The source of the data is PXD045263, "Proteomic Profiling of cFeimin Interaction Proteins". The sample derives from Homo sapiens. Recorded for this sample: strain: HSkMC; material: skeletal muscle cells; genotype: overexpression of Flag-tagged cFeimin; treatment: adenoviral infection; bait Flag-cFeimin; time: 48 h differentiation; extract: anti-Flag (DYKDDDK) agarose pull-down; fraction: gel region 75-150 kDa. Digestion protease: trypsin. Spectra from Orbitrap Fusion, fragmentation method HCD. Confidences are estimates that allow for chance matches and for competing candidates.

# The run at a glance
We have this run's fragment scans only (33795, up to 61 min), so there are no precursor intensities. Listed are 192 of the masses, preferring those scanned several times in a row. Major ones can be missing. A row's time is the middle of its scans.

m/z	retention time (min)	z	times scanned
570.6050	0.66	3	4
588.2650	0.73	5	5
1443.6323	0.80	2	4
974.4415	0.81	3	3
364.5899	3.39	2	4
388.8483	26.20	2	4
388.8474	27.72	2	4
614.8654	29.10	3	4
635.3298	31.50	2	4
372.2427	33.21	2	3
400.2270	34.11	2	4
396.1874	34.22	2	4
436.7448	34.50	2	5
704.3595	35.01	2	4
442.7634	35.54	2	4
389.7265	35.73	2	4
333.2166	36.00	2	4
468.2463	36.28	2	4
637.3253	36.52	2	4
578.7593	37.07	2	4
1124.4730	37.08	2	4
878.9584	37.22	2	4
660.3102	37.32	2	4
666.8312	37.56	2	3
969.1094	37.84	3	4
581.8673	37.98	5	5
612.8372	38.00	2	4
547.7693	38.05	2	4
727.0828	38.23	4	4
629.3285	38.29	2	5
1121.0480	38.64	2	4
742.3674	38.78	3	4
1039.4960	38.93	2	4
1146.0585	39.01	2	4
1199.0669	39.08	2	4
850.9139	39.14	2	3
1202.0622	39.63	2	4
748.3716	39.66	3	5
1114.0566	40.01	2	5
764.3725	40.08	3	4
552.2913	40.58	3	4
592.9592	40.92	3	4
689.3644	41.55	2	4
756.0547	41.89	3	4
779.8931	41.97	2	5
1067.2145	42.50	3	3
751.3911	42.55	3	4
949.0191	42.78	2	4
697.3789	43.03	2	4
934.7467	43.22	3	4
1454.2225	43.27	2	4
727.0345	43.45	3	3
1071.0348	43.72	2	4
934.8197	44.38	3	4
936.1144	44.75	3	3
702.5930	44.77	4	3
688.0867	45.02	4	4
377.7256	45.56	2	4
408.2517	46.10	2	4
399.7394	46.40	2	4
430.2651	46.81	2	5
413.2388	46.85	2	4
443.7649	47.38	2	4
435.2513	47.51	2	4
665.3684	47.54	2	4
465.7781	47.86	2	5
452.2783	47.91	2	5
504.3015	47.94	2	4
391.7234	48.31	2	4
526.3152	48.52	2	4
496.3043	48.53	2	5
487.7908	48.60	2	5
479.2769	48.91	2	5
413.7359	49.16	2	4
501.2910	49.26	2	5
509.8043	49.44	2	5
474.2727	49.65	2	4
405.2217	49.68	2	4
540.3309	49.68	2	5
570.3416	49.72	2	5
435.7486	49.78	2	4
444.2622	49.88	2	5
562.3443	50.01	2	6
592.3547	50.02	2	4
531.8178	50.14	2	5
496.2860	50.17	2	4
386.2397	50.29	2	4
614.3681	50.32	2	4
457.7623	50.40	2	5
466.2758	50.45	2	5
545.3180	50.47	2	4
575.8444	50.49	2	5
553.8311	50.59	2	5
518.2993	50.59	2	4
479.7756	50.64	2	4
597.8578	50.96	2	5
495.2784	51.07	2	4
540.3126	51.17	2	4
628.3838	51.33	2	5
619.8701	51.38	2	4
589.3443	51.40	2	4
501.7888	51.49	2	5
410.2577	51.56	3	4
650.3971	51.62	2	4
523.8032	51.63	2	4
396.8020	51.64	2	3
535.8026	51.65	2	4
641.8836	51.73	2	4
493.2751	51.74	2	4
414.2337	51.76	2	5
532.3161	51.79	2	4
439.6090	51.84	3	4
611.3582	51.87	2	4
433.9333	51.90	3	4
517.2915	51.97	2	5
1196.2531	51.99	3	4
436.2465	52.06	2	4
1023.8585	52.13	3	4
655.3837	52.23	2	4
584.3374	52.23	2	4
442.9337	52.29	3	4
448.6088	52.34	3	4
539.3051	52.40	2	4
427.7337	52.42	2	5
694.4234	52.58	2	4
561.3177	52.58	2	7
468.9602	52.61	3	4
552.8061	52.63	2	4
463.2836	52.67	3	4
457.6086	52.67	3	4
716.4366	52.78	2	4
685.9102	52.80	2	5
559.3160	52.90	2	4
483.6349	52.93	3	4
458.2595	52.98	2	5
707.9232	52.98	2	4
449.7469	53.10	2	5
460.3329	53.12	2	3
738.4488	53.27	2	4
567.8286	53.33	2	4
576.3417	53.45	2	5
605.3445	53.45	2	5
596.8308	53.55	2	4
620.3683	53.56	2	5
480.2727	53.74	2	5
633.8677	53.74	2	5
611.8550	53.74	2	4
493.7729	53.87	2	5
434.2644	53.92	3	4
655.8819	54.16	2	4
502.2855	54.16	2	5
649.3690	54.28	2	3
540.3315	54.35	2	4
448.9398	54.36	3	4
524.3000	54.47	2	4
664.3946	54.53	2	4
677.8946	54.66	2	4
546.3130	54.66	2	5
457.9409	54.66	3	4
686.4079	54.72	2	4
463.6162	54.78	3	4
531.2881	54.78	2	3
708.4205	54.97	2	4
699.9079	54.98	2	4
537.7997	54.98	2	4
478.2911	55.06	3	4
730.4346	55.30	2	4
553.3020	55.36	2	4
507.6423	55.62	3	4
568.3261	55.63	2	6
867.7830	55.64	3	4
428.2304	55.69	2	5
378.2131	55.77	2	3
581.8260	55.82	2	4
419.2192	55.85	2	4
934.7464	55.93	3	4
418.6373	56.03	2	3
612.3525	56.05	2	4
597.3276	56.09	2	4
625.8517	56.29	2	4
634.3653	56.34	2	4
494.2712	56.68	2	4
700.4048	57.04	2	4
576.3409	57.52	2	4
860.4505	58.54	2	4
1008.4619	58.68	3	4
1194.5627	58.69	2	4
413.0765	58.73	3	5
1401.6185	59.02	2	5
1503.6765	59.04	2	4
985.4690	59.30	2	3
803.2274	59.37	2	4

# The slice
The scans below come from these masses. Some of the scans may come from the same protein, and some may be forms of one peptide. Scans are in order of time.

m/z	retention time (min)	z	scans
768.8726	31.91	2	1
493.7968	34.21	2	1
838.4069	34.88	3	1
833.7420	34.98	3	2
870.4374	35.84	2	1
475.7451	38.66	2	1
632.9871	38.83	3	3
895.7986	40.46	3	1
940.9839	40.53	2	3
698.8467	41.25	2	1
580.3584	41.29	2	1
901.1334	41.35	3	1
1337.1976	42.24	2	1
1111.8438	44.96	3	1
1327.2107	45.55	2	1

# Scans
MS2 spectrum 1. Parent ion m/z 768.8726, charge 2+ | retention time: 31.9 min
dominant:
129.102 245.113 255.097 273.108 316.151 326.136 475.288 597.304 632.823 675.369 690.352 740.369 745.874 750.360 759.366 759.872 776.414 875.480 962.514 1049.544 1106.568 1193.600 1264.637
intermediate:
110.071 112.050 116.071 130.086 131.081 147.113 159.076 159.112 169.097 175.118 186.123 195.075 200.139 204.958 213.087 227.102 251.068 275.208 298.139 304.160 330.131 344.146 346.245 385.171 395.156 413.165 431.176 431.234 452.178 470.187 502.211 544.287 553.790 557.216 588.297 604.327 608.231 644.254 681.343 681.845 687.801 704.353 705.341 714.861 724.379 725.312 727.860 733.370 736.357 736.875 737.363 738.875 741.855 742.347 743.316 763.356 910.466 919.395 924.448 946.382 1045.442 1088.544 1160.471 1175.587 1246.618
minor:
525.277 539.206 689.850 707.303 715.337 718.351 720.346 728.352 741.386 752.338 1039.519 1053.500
What each peak is:
- y1, 147.113
- y2, 275.208
- y3, 346.245
- y4, 475.288
- y5, 604.327
- y6, 675.369
- y7, 776.414
- y8, 875.480
- y9, 962.514
- y10, 1049.544
- y10^2, 525.277
- y11, 1106.568
- y11^2, 553.790
- y12, 1193.600
- y12^2, 597.304
- y13, 1264.637
- y13^2, 632.823
- y14^2, 704.353
- b2, 273.108
- b3, 344.146
- b4, 431.176
- y1-H2O, 129.102
- y1-NH3, 130.086
- y12-H2O, 1175.587
- y12-H2O^2, 588.297
- y13-H2O, 1246.618
- b2-H2O, 255.097
- b3-H2O, 326.136
- b4-H2O, 413.165
- b5-H2O, 470.187
- b6-H2O, 557.216
- b7-H2O, 644.254
- b8-H2O, 743.316
- a2, 245.113
- a3, 316.151
- precursor-H2O^2, 759.872
- AS-CO internal, 131.081
- AS internal, 159.076
- AK internal, 200.139
- AEE internal, 330.131
Match: EE(me)ASGSSVTAEEAKK
Estimated confidence: highly likely, 85%
Other contenders: E(me)EASGSSVTAEEAKK, less likely, 5%
The peaks do not settle the modification site.
Source protein: X-ray repair cross-complementing protein 5 (XRCC5, P13010)

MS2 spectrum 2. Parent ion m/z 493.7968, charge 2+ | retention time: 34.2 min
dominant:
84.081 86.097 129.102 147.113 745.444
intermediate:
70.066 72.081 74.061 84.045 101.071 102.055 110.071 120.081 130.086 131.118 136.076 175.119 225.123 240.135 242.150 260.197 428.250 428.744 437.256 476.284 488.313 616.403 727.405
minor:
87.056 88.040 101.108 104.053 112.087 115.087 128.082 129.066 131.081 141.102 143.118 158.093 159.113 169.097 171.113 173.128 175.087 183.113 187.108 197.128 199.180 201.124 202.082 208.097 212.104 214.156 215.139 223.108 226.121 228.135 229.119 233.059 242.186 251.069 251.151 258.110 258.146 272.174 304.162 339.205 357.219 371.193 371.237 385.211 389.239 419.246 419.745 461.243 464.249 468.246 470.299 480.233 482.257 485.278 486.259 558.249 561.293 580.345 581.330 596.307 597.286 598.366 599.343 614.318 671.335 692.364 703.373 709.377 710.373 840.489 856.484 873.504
What each peak is:
- y1, 147.113
- y2, 260.197
- y3, 389.239
- y4, 488.313
- y5, 616.403
- y6, 745.444
- y7, 873.504
- y7^2, 437.256
- b2, 242.150
- b3, 371.193
- b6, 727.405
- b7, 840.489
- y1-H2O, 129.102
- y1-NH3, 130.086
- y2-H2O, 242.186
- y4-H2O, 470.299
- y7-NH3, 856.484
- y7-H2O^2, 428.250
- y7-NH3^2, 428.744
- b2-NH3, 225.123
- b4-NH3, 482.257
- b5-H2O, 580.345
- b5-NH3, 581.330
- b6-NH3, 710.373
- a2, 214.156
- VE-CO internal, 201.124
- VE internal, 229.119
- EK-H2O internal, 240.135
- QE internal, 258.110
- EK internal, 258.146
- EKVE internal, 486.259
- imm(V), 72.081
- imm(E-H2O), 84.045
- imm(K-NH3), 84.081
- imm(L/I), 86.097
- imm(Q), 101.071
- imm(K), 101.108
- imm(E), 102.055
Match: LQEKVEIK
Estimated confidence: almost certain, 99%
Other contenders: none found
Source protein: X-ray repair cross-complementing protein 5 (XRCC5, P13010)

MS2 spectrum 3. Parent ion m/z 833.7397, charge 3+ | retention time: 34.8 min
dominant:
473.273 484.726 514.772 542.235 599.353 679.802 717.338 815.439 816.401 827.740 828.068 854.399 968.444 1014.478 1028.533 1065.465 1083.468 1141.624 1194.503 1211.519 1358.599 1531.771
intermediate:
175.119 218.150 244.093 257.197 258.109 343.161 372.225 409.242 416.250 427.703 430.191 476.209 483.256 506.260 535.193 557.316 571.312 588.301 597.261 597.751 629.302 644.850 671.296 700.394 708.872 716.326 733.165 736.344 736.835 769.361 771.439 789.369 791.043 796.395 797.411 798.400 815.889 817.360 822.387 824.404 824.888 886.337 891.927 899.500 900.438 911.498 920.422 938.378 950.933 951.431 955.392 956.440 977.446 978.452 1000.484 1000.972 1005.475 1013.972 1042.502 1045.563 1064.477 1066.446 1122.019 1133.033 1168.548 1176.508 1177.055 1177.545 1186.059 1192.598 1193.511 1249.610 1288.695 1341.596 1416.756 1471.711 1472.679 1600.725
What each peak is:
- y2, 218.150
- y4, 416.250
- y5, 473.273
- y6, 588.301
- y7, 717.338
- y8, 854.399
- y8^2, 427.703
- y9, 968.444
- y9^2, 484.726
- y10, 1083.468
- y10^2, 542.235
- y11, 1211.519
- y12, 1358.599
- y12^2, 679.802
- y13^2, 736.344
- y14, 1600.725
- y17^2, 950.933
- y18^2, 1000.484
- y20^2, 1122.019
- y21^2, 1186.059
- y21^3, 791.043
- b2, 257.197
- b3, 372.225
- b5, 599.353
- b6, 700.394
- b7, 771.439
- b8, 899.500
- b9, 1028.533
- b9^2, 514.772
- b10, 1141.624
- b10^2, 571.312
- b11, 1288.695
- b11^2, 644.850
- b12, 1416.756
- b12^2, 708.872
- b13, 1531.771
- b15^2, 891.927
- b17^2, 1013.972
- b18^2, 1042.502
- b21^2, 1177.055
- y9-NH3, 951.431
- y9-NH3^2, 476.209
- y10-H2O, 1065.465
- y10-NH3, 1066.446
- y11-H2O, 1193.511
- y11-NH3, 1194.503
- y11-H2O^2, 597.261
- y11-NH3^2, 597.751
- y12-NH3, 1341.596
- y12-NH3^2, 671.296
- y21-NH3^2, 1177.545
- b4-NH3, 483.256
- b9-NH3^2, 506.260
- b17-NH3^2, 1005.475
- b20-NH3^2, 1133.033
- b21-NH3^2, 1168.548
- precursor-H2O^3, 827.740
- precursor-NH3^3, 828.068
- DQ internal, 244.093
- QE internal, 258.109
- DQV internal, 343.161
- TAQE internal, 430.191
- b17^2+i, 1014.478
Match: KKDQVTAQEIFQDNHEDGPTAK
Estimated confidence: almost certain, 99%
Other contenders: none found
Source protein: X-ray repair cross-complementing protein 5 (XRCC5, P13010)

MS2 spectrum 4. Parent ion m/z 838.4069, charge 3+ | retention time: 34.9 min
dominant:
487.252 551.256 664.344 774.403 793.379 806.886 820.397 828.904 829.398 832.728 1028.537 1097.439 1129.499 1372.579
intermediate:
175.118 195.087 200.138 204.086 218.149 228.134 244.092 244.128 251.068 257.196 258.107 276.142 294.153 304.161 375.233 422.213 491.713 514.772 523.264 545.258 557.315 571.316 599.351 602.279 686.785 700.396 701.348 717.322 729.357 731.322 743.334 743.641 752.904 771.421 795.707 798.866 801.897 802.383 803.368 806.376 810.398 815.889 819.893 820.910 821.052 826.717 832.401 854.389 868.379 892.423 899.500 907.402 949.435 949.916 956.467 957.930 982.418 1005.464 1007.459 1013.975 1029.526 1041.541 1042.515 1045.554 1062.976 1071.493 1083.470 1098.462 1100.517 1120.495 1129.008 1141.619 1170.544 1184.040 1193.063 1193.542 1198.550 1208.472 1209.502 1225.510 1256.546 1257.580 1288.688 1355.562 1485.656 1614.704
What each peak is: no ion series assigned
Match: no peptide assigned

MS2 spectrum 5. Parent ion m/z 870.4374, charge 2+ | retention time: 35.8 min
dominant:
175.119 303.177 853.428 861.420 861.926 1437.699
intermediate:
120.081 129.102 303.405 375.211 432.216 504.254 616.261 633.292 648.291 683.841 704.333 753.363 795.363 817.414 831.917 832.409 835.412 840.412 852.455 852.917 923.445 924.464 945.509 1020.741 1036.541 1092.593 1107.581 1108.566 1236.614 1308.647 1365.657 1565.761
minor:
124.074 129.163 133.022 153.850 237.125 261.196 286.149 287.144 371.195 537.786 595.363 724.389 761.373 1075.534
What each peak is:
- y1, 175.119
- y2, 303.177
- y3, 432.216
- y5, 648.291
- y6, 795.363
- y7, 923.445
- y8, 1036.541
- y9, 1107.581
- y10, 1236.614
- y11, 1365.657
- y12^2, 761.373
- b3, 375.211
- b4, 504.254
- b5, 633.292
- b6, 704.333
- b7, 817.414
- b8, 945.509
- b9, 1092.593
- b11, 1308.647
- b12, 1437.699
- b13, 1565.761
- y2-NH3, 286.149
- b5-NH3, 616.261
- b9-NH3, 1075.534
- b9-H2O^2, 537.786
- precursor-H2O^2, 861.420
- precursor-NH3^2, 861.926
- imm(F), 120.081
Match: AFREEAIKFSEEQR
Estimated confidence: almost certain, 99%
Other contenders: none found
Source protein: X-ray repair cross-complementing protein 5 (XRCC5, P13010)

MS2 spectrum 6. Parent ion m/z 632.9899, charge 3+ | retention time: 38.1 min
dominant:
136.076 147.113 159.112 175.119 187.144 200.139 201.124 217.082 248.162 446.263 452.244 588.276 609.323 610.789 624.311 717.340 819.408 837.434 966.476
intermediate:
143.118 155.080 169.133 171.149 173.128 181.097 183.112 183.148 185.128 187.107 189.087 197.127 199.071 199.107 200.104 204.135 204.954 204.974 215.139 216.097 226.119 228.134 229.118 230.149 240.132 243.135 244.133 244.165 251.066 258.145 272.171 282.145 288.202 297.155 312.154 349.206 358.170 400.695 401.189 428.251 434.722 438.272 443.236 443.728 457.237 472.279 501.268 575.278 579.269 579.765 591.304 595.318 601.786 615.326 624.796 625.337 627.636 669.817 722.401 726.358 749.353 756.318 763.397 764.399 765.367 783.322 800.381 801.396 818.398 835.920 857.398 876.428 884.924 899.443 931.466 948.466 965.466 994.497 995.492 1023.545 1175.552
What each peak is: no ion series assigned
Match: unknown

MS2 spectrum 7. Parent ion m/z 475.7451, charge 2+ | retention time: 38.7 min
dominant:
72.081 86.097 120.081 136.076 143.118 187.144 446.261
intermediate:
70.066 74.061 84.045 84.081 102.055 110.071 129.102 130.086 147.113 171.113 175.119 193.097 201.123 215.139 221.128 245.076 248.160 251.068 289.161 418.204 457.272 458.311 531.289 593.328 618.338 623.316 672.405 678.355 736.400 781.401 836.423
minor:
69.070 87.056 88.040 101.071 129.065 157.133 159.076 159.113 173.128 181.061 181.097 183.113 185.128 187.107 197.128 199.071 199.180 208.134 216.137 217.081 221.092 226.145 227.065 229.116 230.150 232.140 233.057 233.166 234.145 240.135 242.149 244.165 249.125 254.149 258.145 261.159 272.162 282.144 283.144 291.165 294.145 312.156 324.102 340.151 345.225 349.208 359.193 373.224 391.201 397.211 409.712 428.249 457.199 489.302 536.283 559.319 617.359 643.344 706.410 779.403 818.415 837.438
What each peak is:
- y1, 147.113
- y2, 248.160
- y3, 349.208
- y4, 446.261
- y5, 593.328
- y6, 706.410
- b2, 245.076
- y1-H2O, 129.102
- y1-NH3, 130.086
- y2-H2O, 230.150
- y4-H2O, 428.249
- b2-H2O, 227.065
- b3-H2O, 340.151
- a1, 102.055
- a2, 217.081
- imm(P), 70.066
- imm(T), 74.061
- imm(E-H2O), 84.045
- imm(K-NH3), 84.081
- imm(L/I), 86.097
- imm(D), 88.040
- imm(F), 120.081
Match: EDLFPTTK
Estimated confidence: highly likely, 95%
Other contenders: none found
Source protein: X-ray repair cross-complementing protein 5 (XRCC5, P13010)

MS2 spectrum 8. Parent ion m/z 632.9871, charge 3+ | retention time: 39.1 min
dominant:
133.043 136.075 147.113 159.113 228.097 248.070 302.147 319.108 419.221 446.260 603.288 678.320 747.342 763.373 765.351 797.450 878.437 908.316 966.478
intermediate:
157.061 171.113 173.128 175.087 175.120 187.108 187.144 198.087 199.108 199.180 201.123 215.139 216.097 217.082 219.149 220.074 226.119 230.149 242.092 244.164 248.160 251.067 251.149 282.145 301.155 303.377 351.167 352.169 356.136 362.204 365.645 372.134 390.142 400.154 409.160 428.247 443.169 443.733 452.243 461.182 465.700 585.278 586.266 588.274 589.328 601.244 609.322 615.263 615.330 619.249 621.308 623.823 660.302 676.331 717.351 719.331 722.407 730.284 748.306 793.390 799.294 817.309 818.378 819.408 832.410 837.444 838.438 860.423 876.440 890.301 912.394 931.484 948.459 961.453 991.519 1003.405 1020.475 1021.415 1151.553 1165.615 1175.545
What each peak is: no ion series assigned
Match: no peptide assigned

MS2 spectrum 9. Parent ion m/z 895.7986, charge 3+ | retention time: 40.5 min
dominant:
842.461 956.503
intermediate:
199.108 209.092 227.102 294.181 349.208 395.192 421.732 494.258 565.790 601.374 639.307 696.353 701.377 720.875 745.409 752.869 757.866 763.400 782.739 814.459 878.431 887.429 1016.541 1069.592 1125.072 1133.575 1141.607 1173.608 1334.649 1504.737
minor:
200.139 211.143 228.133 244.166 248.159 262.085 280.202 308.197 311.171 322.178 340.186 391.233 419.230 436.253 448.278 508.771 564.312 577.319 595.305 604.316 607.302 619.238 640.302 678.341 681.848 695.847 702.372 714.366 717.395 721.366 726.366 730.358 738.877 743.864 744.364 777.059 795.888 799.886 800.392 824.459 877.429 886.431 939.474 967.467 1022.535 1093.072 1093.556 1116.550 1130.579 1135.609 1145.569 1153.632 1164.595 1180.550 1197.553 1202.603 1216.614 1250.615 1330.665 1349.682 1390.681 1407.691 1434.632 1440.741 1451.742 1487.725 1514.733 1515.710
What each peak is:
- y2, 248.159
- y3, 349.208
- y4, 448.278
- y5, 577.319
- y7, 745.409
- y8, 842.461
- y8^2, 421.732
- y9, 956.503
- y10, 1069.592
- y11, 1216.614
- y12, 1330.665
- y19^2, 1125.072
- y20^2, 1173.608
- y20^3, 782.739
- b2, 227.102
- b3, 340.186
- b10, 1153.632
- y8-H2O, 824.459
- y9-NH3, 939.474
- y13-H2O, 1514.733
- y13-NH3, 1515.710
- y13-H2O^2, 757.866
- y19-CH4SO^2, 1093.072
- y19-NH3^2, 1116.550
- y20-H2O^2, 1164.595
- b2-H2O, 209.092
- b3-H2O, 322.178
- b4-H2O, 419.230
- b9-H2O, 1022.535
- b10-H2O, 1135.609
- b12-H2O, 1451.742
- b12-H2O^2, 726.366
- b13-H2O^2, 799.886
- b13-NH3^2, 800.392
- a2, 199.108
- LN-CO internal, 200.139
- PL internal, 211.143
- LN internal, 228.133
- NM(ox) internal, 262.085
- PLP internal, 308.197
- PPAE internal, 395.192
- PPIQ internal, 436.253
- PPAEV internal, 494.258
- PPIQQ internal, 564.312
- PPAEVT internal, 595.305
- PIQQH internal, 604.316
- PPIQQH internal, 701.377
Match: EPLPPIQQHIW(ox)NM(ox)LNPPAEVTTK
Estimated confidence: highly likely, 90%
Other contenders: none found
Source protein: X-ray repair cross-complementing protein 5 (XRCC5, P13010)

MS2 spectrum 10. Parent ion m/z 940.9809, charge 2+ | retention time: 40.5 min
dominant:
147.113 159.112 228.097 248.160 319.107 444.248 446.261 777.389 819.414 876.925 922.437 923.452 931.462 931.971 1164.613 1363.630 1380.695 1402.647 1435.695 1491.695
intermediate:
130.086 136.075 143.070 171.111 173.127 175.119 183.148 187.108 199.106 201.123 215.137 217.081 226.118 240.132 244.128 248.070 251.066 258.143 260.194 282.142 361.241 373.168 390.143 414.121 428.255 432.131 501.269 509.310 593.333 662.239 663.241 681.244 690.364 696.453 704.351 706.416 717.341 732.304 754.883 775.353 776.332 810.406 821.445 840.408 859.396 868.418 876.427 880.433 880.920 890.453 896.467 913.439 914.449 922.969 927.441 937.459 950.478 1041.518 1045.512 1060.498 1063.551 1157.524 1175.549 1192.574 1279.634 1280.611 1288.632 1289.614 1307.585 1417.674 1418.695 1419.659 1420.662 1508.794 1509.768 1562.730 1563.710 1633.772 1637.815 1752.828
Compared with scan 7, this peptide measures about 930.47 Da heavier. Recurring here: that scan's y1, y2, y4, y5 and y6. Moved by the same mass: scan 7's b2 to 1175.549 (b10 here).
What each peak is:
- y1, 147.113
- y2, 248.160
- y4, 446.261
- y5, 593.333
- y6, 706.416
- y7, 821.445
- y8, 950.478
- y9, 1063.551
- y10, 1164.613
- y11, 1279.634
- y12, 1380.695
- y13, 1508.794
- y13^2, 754.883
- y14, 1637.815
- y14^2, 819.414
- y15, 1752.828
- y15^2, 876.925
- b2, 244.128
- b3, 373.168
- b4, 501.269
- b6, 717.341
- b8, 931.462
- b9, 1060.498
- b10, 1175.549
- b11, 1288.632
- b12, 1435.695
- b14, 1633.772
- y1-NH3, 130.086
- y4-H2O, 428.255
- y14-H2O^2, 810.406
- y15-NH3^2, 868.418
- b2-H2O, 226.118
- b8-NH3, 914.449
- b10-H2O, 1157.524
- b12-H2O, 1417.674
- b12-NH3, 1418.695
- b15-NH3^2, 859.396
- precursor-H2O^2, 931.971
- PT-CO internal, 171.111
- PT internal, 199.106
- TL internal, 215.137
- TD internal, 217.081
- EK-H2O internal, 240.132
- EK internal, 258.143
Match: KDEKTDTLEDLFPTTK
Estimated confidence: almost certain, 99%
Other contenders: none found
Source protein: X-ray repair cross-complementing protein 5 (XRCC5, P13010)

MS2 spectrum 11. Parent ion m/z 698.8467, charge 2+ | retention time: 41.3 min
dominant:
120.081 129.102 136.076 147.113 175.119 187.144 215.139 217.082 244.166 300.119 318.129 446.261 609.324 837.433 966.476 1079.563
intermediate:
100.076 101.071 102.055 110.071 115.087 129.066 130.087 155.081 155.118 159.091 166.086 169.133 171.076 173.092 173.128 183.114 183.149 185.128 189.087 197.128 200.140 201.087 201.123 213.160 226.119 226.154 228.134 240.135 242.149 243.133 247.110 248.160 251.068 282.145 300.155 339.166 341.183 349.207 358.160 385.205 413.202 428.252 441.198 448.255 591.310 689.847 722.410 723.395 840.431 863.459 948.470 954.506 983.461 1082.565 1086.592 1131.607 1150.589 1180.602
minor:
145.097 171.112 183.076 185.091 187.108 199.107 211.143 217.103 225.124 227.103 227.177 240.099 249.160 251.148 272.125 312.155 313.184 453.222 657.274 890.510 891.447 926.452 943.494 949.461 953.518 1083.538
What each peak is: no ion series assigned
Match: not identified

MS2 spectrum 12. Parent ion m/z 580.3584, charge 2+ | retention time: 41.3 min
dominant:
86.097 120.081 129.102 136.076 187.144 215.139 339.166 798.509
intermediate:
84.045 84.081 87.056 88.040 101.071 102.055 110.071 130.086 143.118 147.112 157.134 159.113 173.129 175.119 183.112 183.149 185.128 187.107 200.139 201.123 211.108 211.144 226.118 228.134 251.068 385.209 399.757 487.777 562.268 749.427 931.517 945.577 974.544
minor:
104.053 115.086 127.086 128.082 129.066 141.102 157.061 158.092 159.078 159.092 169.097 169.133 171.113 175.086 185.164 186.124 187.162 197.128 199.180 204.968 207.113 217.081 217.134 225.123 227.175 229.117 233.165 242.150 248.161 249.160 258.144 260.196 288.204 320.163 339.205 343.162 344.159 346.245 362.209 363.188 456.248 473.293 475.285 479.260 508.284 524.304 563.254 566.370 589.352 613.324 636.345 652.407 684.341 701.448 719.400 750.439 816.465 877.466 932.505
What each peak is:
- y1, 147.112
- y3, 346.245
- y4, 475.285
- y6, 701.448
- y7, 798.509
- y7^2, 399.757
- y8, 945.577
- y8^2, 473.293
- b2, 215.139
- b3, 362.209
- y1-H2O, 129.102
- y1-NH3, 130.086
- b2-H2O, 197.128
- a2, 187.144
- PLIEA internal, 524.304
- PLIEAK internal, 652.407
- imm(E-H2O), 84.045
- imm(K-NH3), 84.081
- imm(L/I), 86.097
- imm(E), 102.055
- imm(F), 120.081
Match: TLFPLIEAKK
Estimated confidence: almost certain, 99%
Other contenders: none found
Source protein: X-ray repair cross-complementing protein 5 (XRCC5, P13010)

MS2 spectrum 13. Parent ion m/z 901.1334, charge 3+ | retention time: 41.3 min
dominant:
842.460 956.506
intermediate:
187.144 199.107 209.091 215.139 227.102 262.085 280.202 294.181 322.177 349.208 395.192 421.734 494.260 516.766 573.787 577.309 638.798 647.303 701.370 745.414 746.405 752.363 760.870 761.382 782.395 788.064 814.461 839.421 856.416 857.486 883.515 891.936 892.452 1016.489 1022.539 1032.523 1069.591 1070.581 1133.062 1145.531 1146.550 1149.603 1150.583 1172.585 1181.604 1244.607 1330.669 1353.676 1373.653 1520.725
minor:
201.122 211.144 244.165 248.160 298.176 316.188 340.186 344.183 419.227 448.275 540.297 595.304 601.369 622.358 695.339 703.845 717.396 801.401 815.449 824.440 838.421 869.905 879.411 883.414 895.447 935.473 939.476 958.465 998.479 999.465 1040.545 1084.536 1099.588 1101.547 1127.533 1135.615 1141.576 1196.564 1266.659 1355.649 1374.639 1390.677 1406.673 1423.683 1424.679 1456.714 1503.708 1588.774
Against scan 9, the neutral mass is about 16.00 Da heavier. Recurring here: scan 9's y4, y5, y7, y8, y8^2, y9, y10 and y12. Moved by the same mass, divided by the ion's charge: scan 9's y19^2 to 1133.062, y20^2 to 1181.604, y20^3 to 788.064.
What each peak is:
- y2, 248.160
- y3, 349.208
- y4, 448.275
- y5, 577.309
- y7, 745.414
- y8, 842.460
- y8^2, 421.734
- y9, 956.506
- y10, 1069.591
- y12, 1330.669
- y18^2, 1084.536
- y19^2, 1133.062
- y20^2, 1181.604
- y20^3, 788.064
- b2, 227.102
- b3, 340.186
- b9, 1040.545
- b19^2, 1127.533
- y8-H2O, 824.440
- y9-NH3, 939.476
- y12-CH4SO, 1266.659
- y20-CH4SO^2, 1149.603
- y20-H2O^2, 1172.585
- b2-H2O, 209.091
- b3-H2O, 322.177
- b4-H2O, 419.227
- b9-H2O, 1022.539
- b10-H2O, 1135.615
- b11-H2O, 1353.676
- a2, 199.107
- precursor-NH3^3, 895.447
- VT internal, 201.122
- PL internal, 211.144
- NM(ox) internal, 262.085
- PPAE internal, 395.192
- PPAEV internal, 494.260
- PPAEVT internal, 595.304
- PPIQQH internal, 701.370
Match: EPLPPIQQHIW(diox)NM(ox)LNPPAEVTTK
Estimated confidence: highly likely, 90%
Other contenders: none found
Source protein: X-ray repair cross-complementing protein 5 (XRCC5, P13010)

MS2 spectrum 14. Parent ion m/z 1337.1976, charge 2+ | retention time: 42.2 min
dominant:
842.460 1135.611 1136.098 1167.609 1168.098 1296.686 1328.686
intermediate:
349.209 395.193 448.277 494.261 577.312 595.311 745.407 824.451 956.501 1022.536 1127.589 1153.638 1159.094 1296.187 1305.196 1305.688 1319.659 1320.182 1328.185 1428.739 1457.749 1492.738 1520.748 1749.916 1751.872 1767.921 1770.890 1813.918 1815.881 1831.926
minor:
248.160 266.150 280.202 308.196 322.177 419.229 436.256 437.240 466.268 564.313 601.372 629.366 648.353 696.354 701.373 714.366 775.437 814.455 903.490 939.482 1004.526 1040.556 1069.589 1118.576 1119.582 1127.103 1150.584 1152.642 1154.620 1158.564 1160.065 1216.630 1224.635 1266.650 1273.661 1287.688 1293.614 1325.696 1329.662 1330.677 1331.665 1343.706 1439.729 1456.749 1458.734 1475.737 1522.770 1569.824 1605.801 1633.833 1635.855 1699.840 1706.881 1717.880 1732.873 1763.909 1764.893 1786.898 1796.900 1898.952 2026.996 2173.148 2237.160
Compared with scan 9, the neutral mass is about 11.99 Da lighter. The peaks in common include scan 9's y4, y5, y7, y8, y9, y10, y11 and y12. Shifted by that mass, divided by the ion's charge: that scan's y20^2 to 1167.609.
What each peak is:
- y2, 248.160
- y3, 349.209
- y4, 448.277
- y5, 577.312
- y6, 648.353
- y7, 745.407
- y8, 842.460
- y9, 956.501
- y10, 1069.589
- y11, 1216.630
- y12, 1330.677
- y13, 1520.748
- y14, 1633.833
- y15, 1770.890
- y16, 1898.952
- y17, 2026.996
- y19, 2237.160
- y20^2, 1167.609
- b4, 437.240
- b7, 775.437
- b8, 903.490
- b9, 1040.556
- b10, 1153.638
- b11, 1343.706
- b12, 1457.749
- b14, 1717.880
- b15, 1831.926
- y8-H2O, 824.451
- y9-NH3, 939.482
- y13-CH4SO, 1456.749
- y14-CH4SO, 1569.824
- y15-CH4SO, 1706.881
- y19-CH4SO, 2173.148
- y20-NH3^2, 1159.094
- b3-H2O, 322.177
- b4-H2O, 419.229
- b6-H2O, 629.366
- b9-H2O, 1022.536
- b10-H2O, 1135.611
- b11-H2O, 1325.696
- b12-H2O, 1439.729
- b14-H2O, 1699.840
- b15-CH4SO, 1767.921
- b15-H2O, 1813.918
- b17-H2O^2, 1004.526
- precursor-CH4SO^2, 1305.196
- precursor-H2O^2, 1328.185
- precursor-NH3^2, 1328.686
- PPA internal, 266.150
- PLP internal, 308.196
- PPAE internal, 395.193
- PPIQ internal, 436.256
- PPAEV internal, 494.261
- PPIQQ internal, 564.313
- PPAEVT internal, 595.311
- PPIQQH internal, 701.373
- precursor-CH4SO^2+i, 1305.688
Match: EPLPPIQQHIW(kyn)NM(ox)LNPPAEVTTK
Estimated confidence: highly likely, 90%
Other contenders: none found
Source protein: X-ray repair cross-complementing protein 5 (XRCC5, P13010)

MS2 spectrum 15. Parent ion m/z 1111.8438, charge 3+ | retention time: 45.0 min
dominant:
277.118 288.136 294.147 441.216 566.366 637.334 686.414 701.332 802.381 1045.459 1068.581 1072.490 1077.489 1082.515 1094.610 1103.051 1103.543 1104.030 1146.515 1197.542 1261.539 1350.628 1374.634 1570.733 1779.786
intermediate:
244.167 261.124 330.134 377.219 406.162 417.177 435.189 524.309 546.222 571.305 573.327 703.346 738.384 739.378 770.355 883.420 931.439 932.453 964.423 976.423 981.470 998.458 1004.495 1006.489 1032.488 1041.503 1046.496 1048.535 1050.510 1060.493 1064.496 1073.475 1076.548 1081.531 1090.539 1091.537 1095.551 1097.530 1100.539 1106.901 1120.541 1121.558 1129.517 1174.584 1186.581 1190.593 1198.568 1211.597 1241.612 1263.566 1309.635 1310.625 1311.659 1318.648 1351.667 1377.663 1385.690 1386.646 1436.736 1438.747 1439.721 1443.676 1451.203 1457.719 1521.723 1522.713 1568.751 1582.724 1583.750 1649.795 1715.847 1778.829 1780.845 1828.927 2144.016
What each peak is:
- y2, 294.147
- y3, 441.216
- y5, 701.332
- y6, 802.381
- y7, 931.439
- y8, 1045.459
- y9, 1146.515
- y10, 1261.539
- y11, 1374.634
- y12, 1521.723
- y14, 1779.786
- y17^2, 1072.490
- b4, 435.189
- b10, 1077.489
- y2-NH3, 277.118
- y3-CH4SO, 377.219
- y5-CH4SO, 637.334
- y6-CH4SO, 738.384
- y8-CH4SO, 981.470
- y9-CH4SO, 1082.515
- y10-CH4SO, 1197.542
- y11-CH4SO, 1310.625
- b3-H2O, 288.136
- b4-H2O, 417.177
- b5-H2O, 546.222
- FEE internal, 406.162
Match: ASFEEASNQLINHIEQ(deam)FLDTNETPYFM(ox)K
Estimated confidence: more likely than not, 75%
Other contenders: ASFEEASNQLIN(deam)HIEQFLDTNETPYFM(ox)K, less likely, 20%
The peaks do not settle the modification site.
Source protein: X-ray repair cross-complementing protein 5 (XRCC5, P13010)

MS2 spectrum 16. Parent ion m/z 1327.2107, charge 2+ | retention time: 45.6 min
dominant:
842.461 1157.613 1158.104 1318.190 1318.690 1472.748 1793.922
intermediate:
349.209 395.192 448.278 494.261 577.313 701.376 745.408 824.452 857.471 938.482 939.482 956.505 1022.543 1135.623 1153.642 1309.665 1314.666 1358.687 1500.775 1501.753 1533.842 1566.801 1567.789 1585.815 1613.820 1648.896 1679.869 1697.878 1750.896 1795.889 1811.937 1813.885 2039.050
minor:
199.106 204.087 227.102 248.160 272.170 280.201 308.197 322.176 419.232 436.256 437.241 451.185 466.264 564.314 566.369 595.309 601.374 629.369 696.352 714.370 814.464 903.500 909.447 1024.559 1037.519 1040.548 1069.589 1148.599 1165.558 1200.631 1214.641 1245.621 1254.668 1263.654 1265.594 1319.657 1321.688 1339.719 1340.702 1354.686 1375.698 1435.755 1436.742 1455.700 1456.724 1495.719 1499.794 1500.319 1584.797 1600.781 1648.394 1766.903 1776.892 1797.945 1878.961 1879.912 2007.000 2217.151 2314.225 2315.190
Relative to scan 9, the neutral mass is about 31.97 Da lighter. Recurring here: that scan's y2, y3, y4, y5, y7, y8, y9 and y10. Shifted by that mass, divided by the ion's charge: that scan's y20^2 to 1157.613.
What each peak is:
- y2, 248.160
- y3, 349.209
- y4, 448.278
- y5, 577.313
- y7, 745.408
- y8, 842.461
- y9, 956.505
- y10, 1069.589
- y11, 1200.631
- y12, 1314.666
- y13, 1500.775
- y14, 1613.820
- y15, 1750.896
- y16, 1878.961
- y17, 2007.000
- y19, 2217.151
- y20, 2314.225
- y20^2, 1157.613
- b2, 227.102
- b4, 437.241
- b8, 903.500
- b9, 1040.548
- b10, 1153.642
- b11, 1339.719
- b13, 1584.797
- b14, 1697.878
- b15, 1811.937
- y8-H2O, 824.452
- y9-H2O, 938.482
- y9-NH3, 939.482
- y20-H2O^2, 1148.599
- b3-H2O, 322.176
- b4-H2O, 419.232
- b6-H2O, 629.369
- b9-H2O, 1022.543
- b10-H2O, 1135.623
- b11-H2O, 1321.688
- b12-H2O, 1435.755
- b12-NH3, 1436.742
- b13-H2O, 1566.801
- b13-NH3, 1567.789
- b14-H2O, 1679.869
- b15-H2O, 1793.922
- b22-NH3^2, 1245.621
- a2, 199.106
- precursor-H2O^2, 1318.190
- precursor-NH3^2, 1318.690
- PLP internal, 308.197
- PPAE internal, 395.192
- PPIQ internal, 436.256
- PPAEV internal, 494.261
- PPIQQ internal, 564.314
- PPAEVT internal, 595.309
- PPIQQH internal, 701.376
Match: EPLPPIQQHIWNMLNPPAEVTTK
Estimated confidence: highly likely, 90%
Other contenders: none found
Source protein: X-ray repair cross-complementing protein 5 (XRCC5, P13010)

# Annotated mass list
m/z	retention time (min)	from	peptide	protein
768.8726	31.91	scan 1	EE(me)ASGSSVTAEEAKK (site uncertain)	XRCC5
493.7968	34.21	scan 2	LQEKVEIK	XRCC5
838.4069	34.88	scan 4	unknown	-
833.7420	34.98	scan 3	KKDQVTAQEIFQDNHEDGPTAK	XRCC5
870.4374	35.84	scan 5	AFREEAIKFSEEQR	XRCC5
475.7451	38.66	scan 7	EDLFPTTK	XRCC5
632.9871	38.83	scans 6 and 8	unknown	-
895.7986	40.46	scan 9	EPLPPIQQHIW(ox)NM(ox)LNPPAEVTTK	XRCC5
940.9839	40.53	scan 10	KDEKTDTLEDLFPTTK	XRCC5
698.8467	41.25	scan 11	unknown	-
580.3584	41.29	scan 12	TLFPLIEAKK	XRCC5
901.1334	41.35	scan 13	EPLPPIQQHIW(diox)NM(ox)LNPPAEVTTK	XRCC5
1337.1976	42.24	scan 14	EPLPPIQQHIW(kyn)NM(ox)LNPPAEVTTK	XRCC5
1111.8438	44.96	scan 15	ASFEEASNQLINHIEQ(deam)FLDTNETPYFM(ox)K (site uncertain)	XRCC5
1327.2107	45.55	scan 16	EPLPPIQQHIWNMLNPPAEVTTK	XRCC5

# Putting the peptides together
- Scans 1, 2, 3, 5, 7, 9, 10, 12, 13, 14, 15 and 16: 9 peptides of X-ray repair cross-complementing protein 5 (XRCC5, P13010). These scans cover residues 466-481, 503-525, 535-565, 607-634, 641-654, 662-669 and 689-703 of its 732 residues.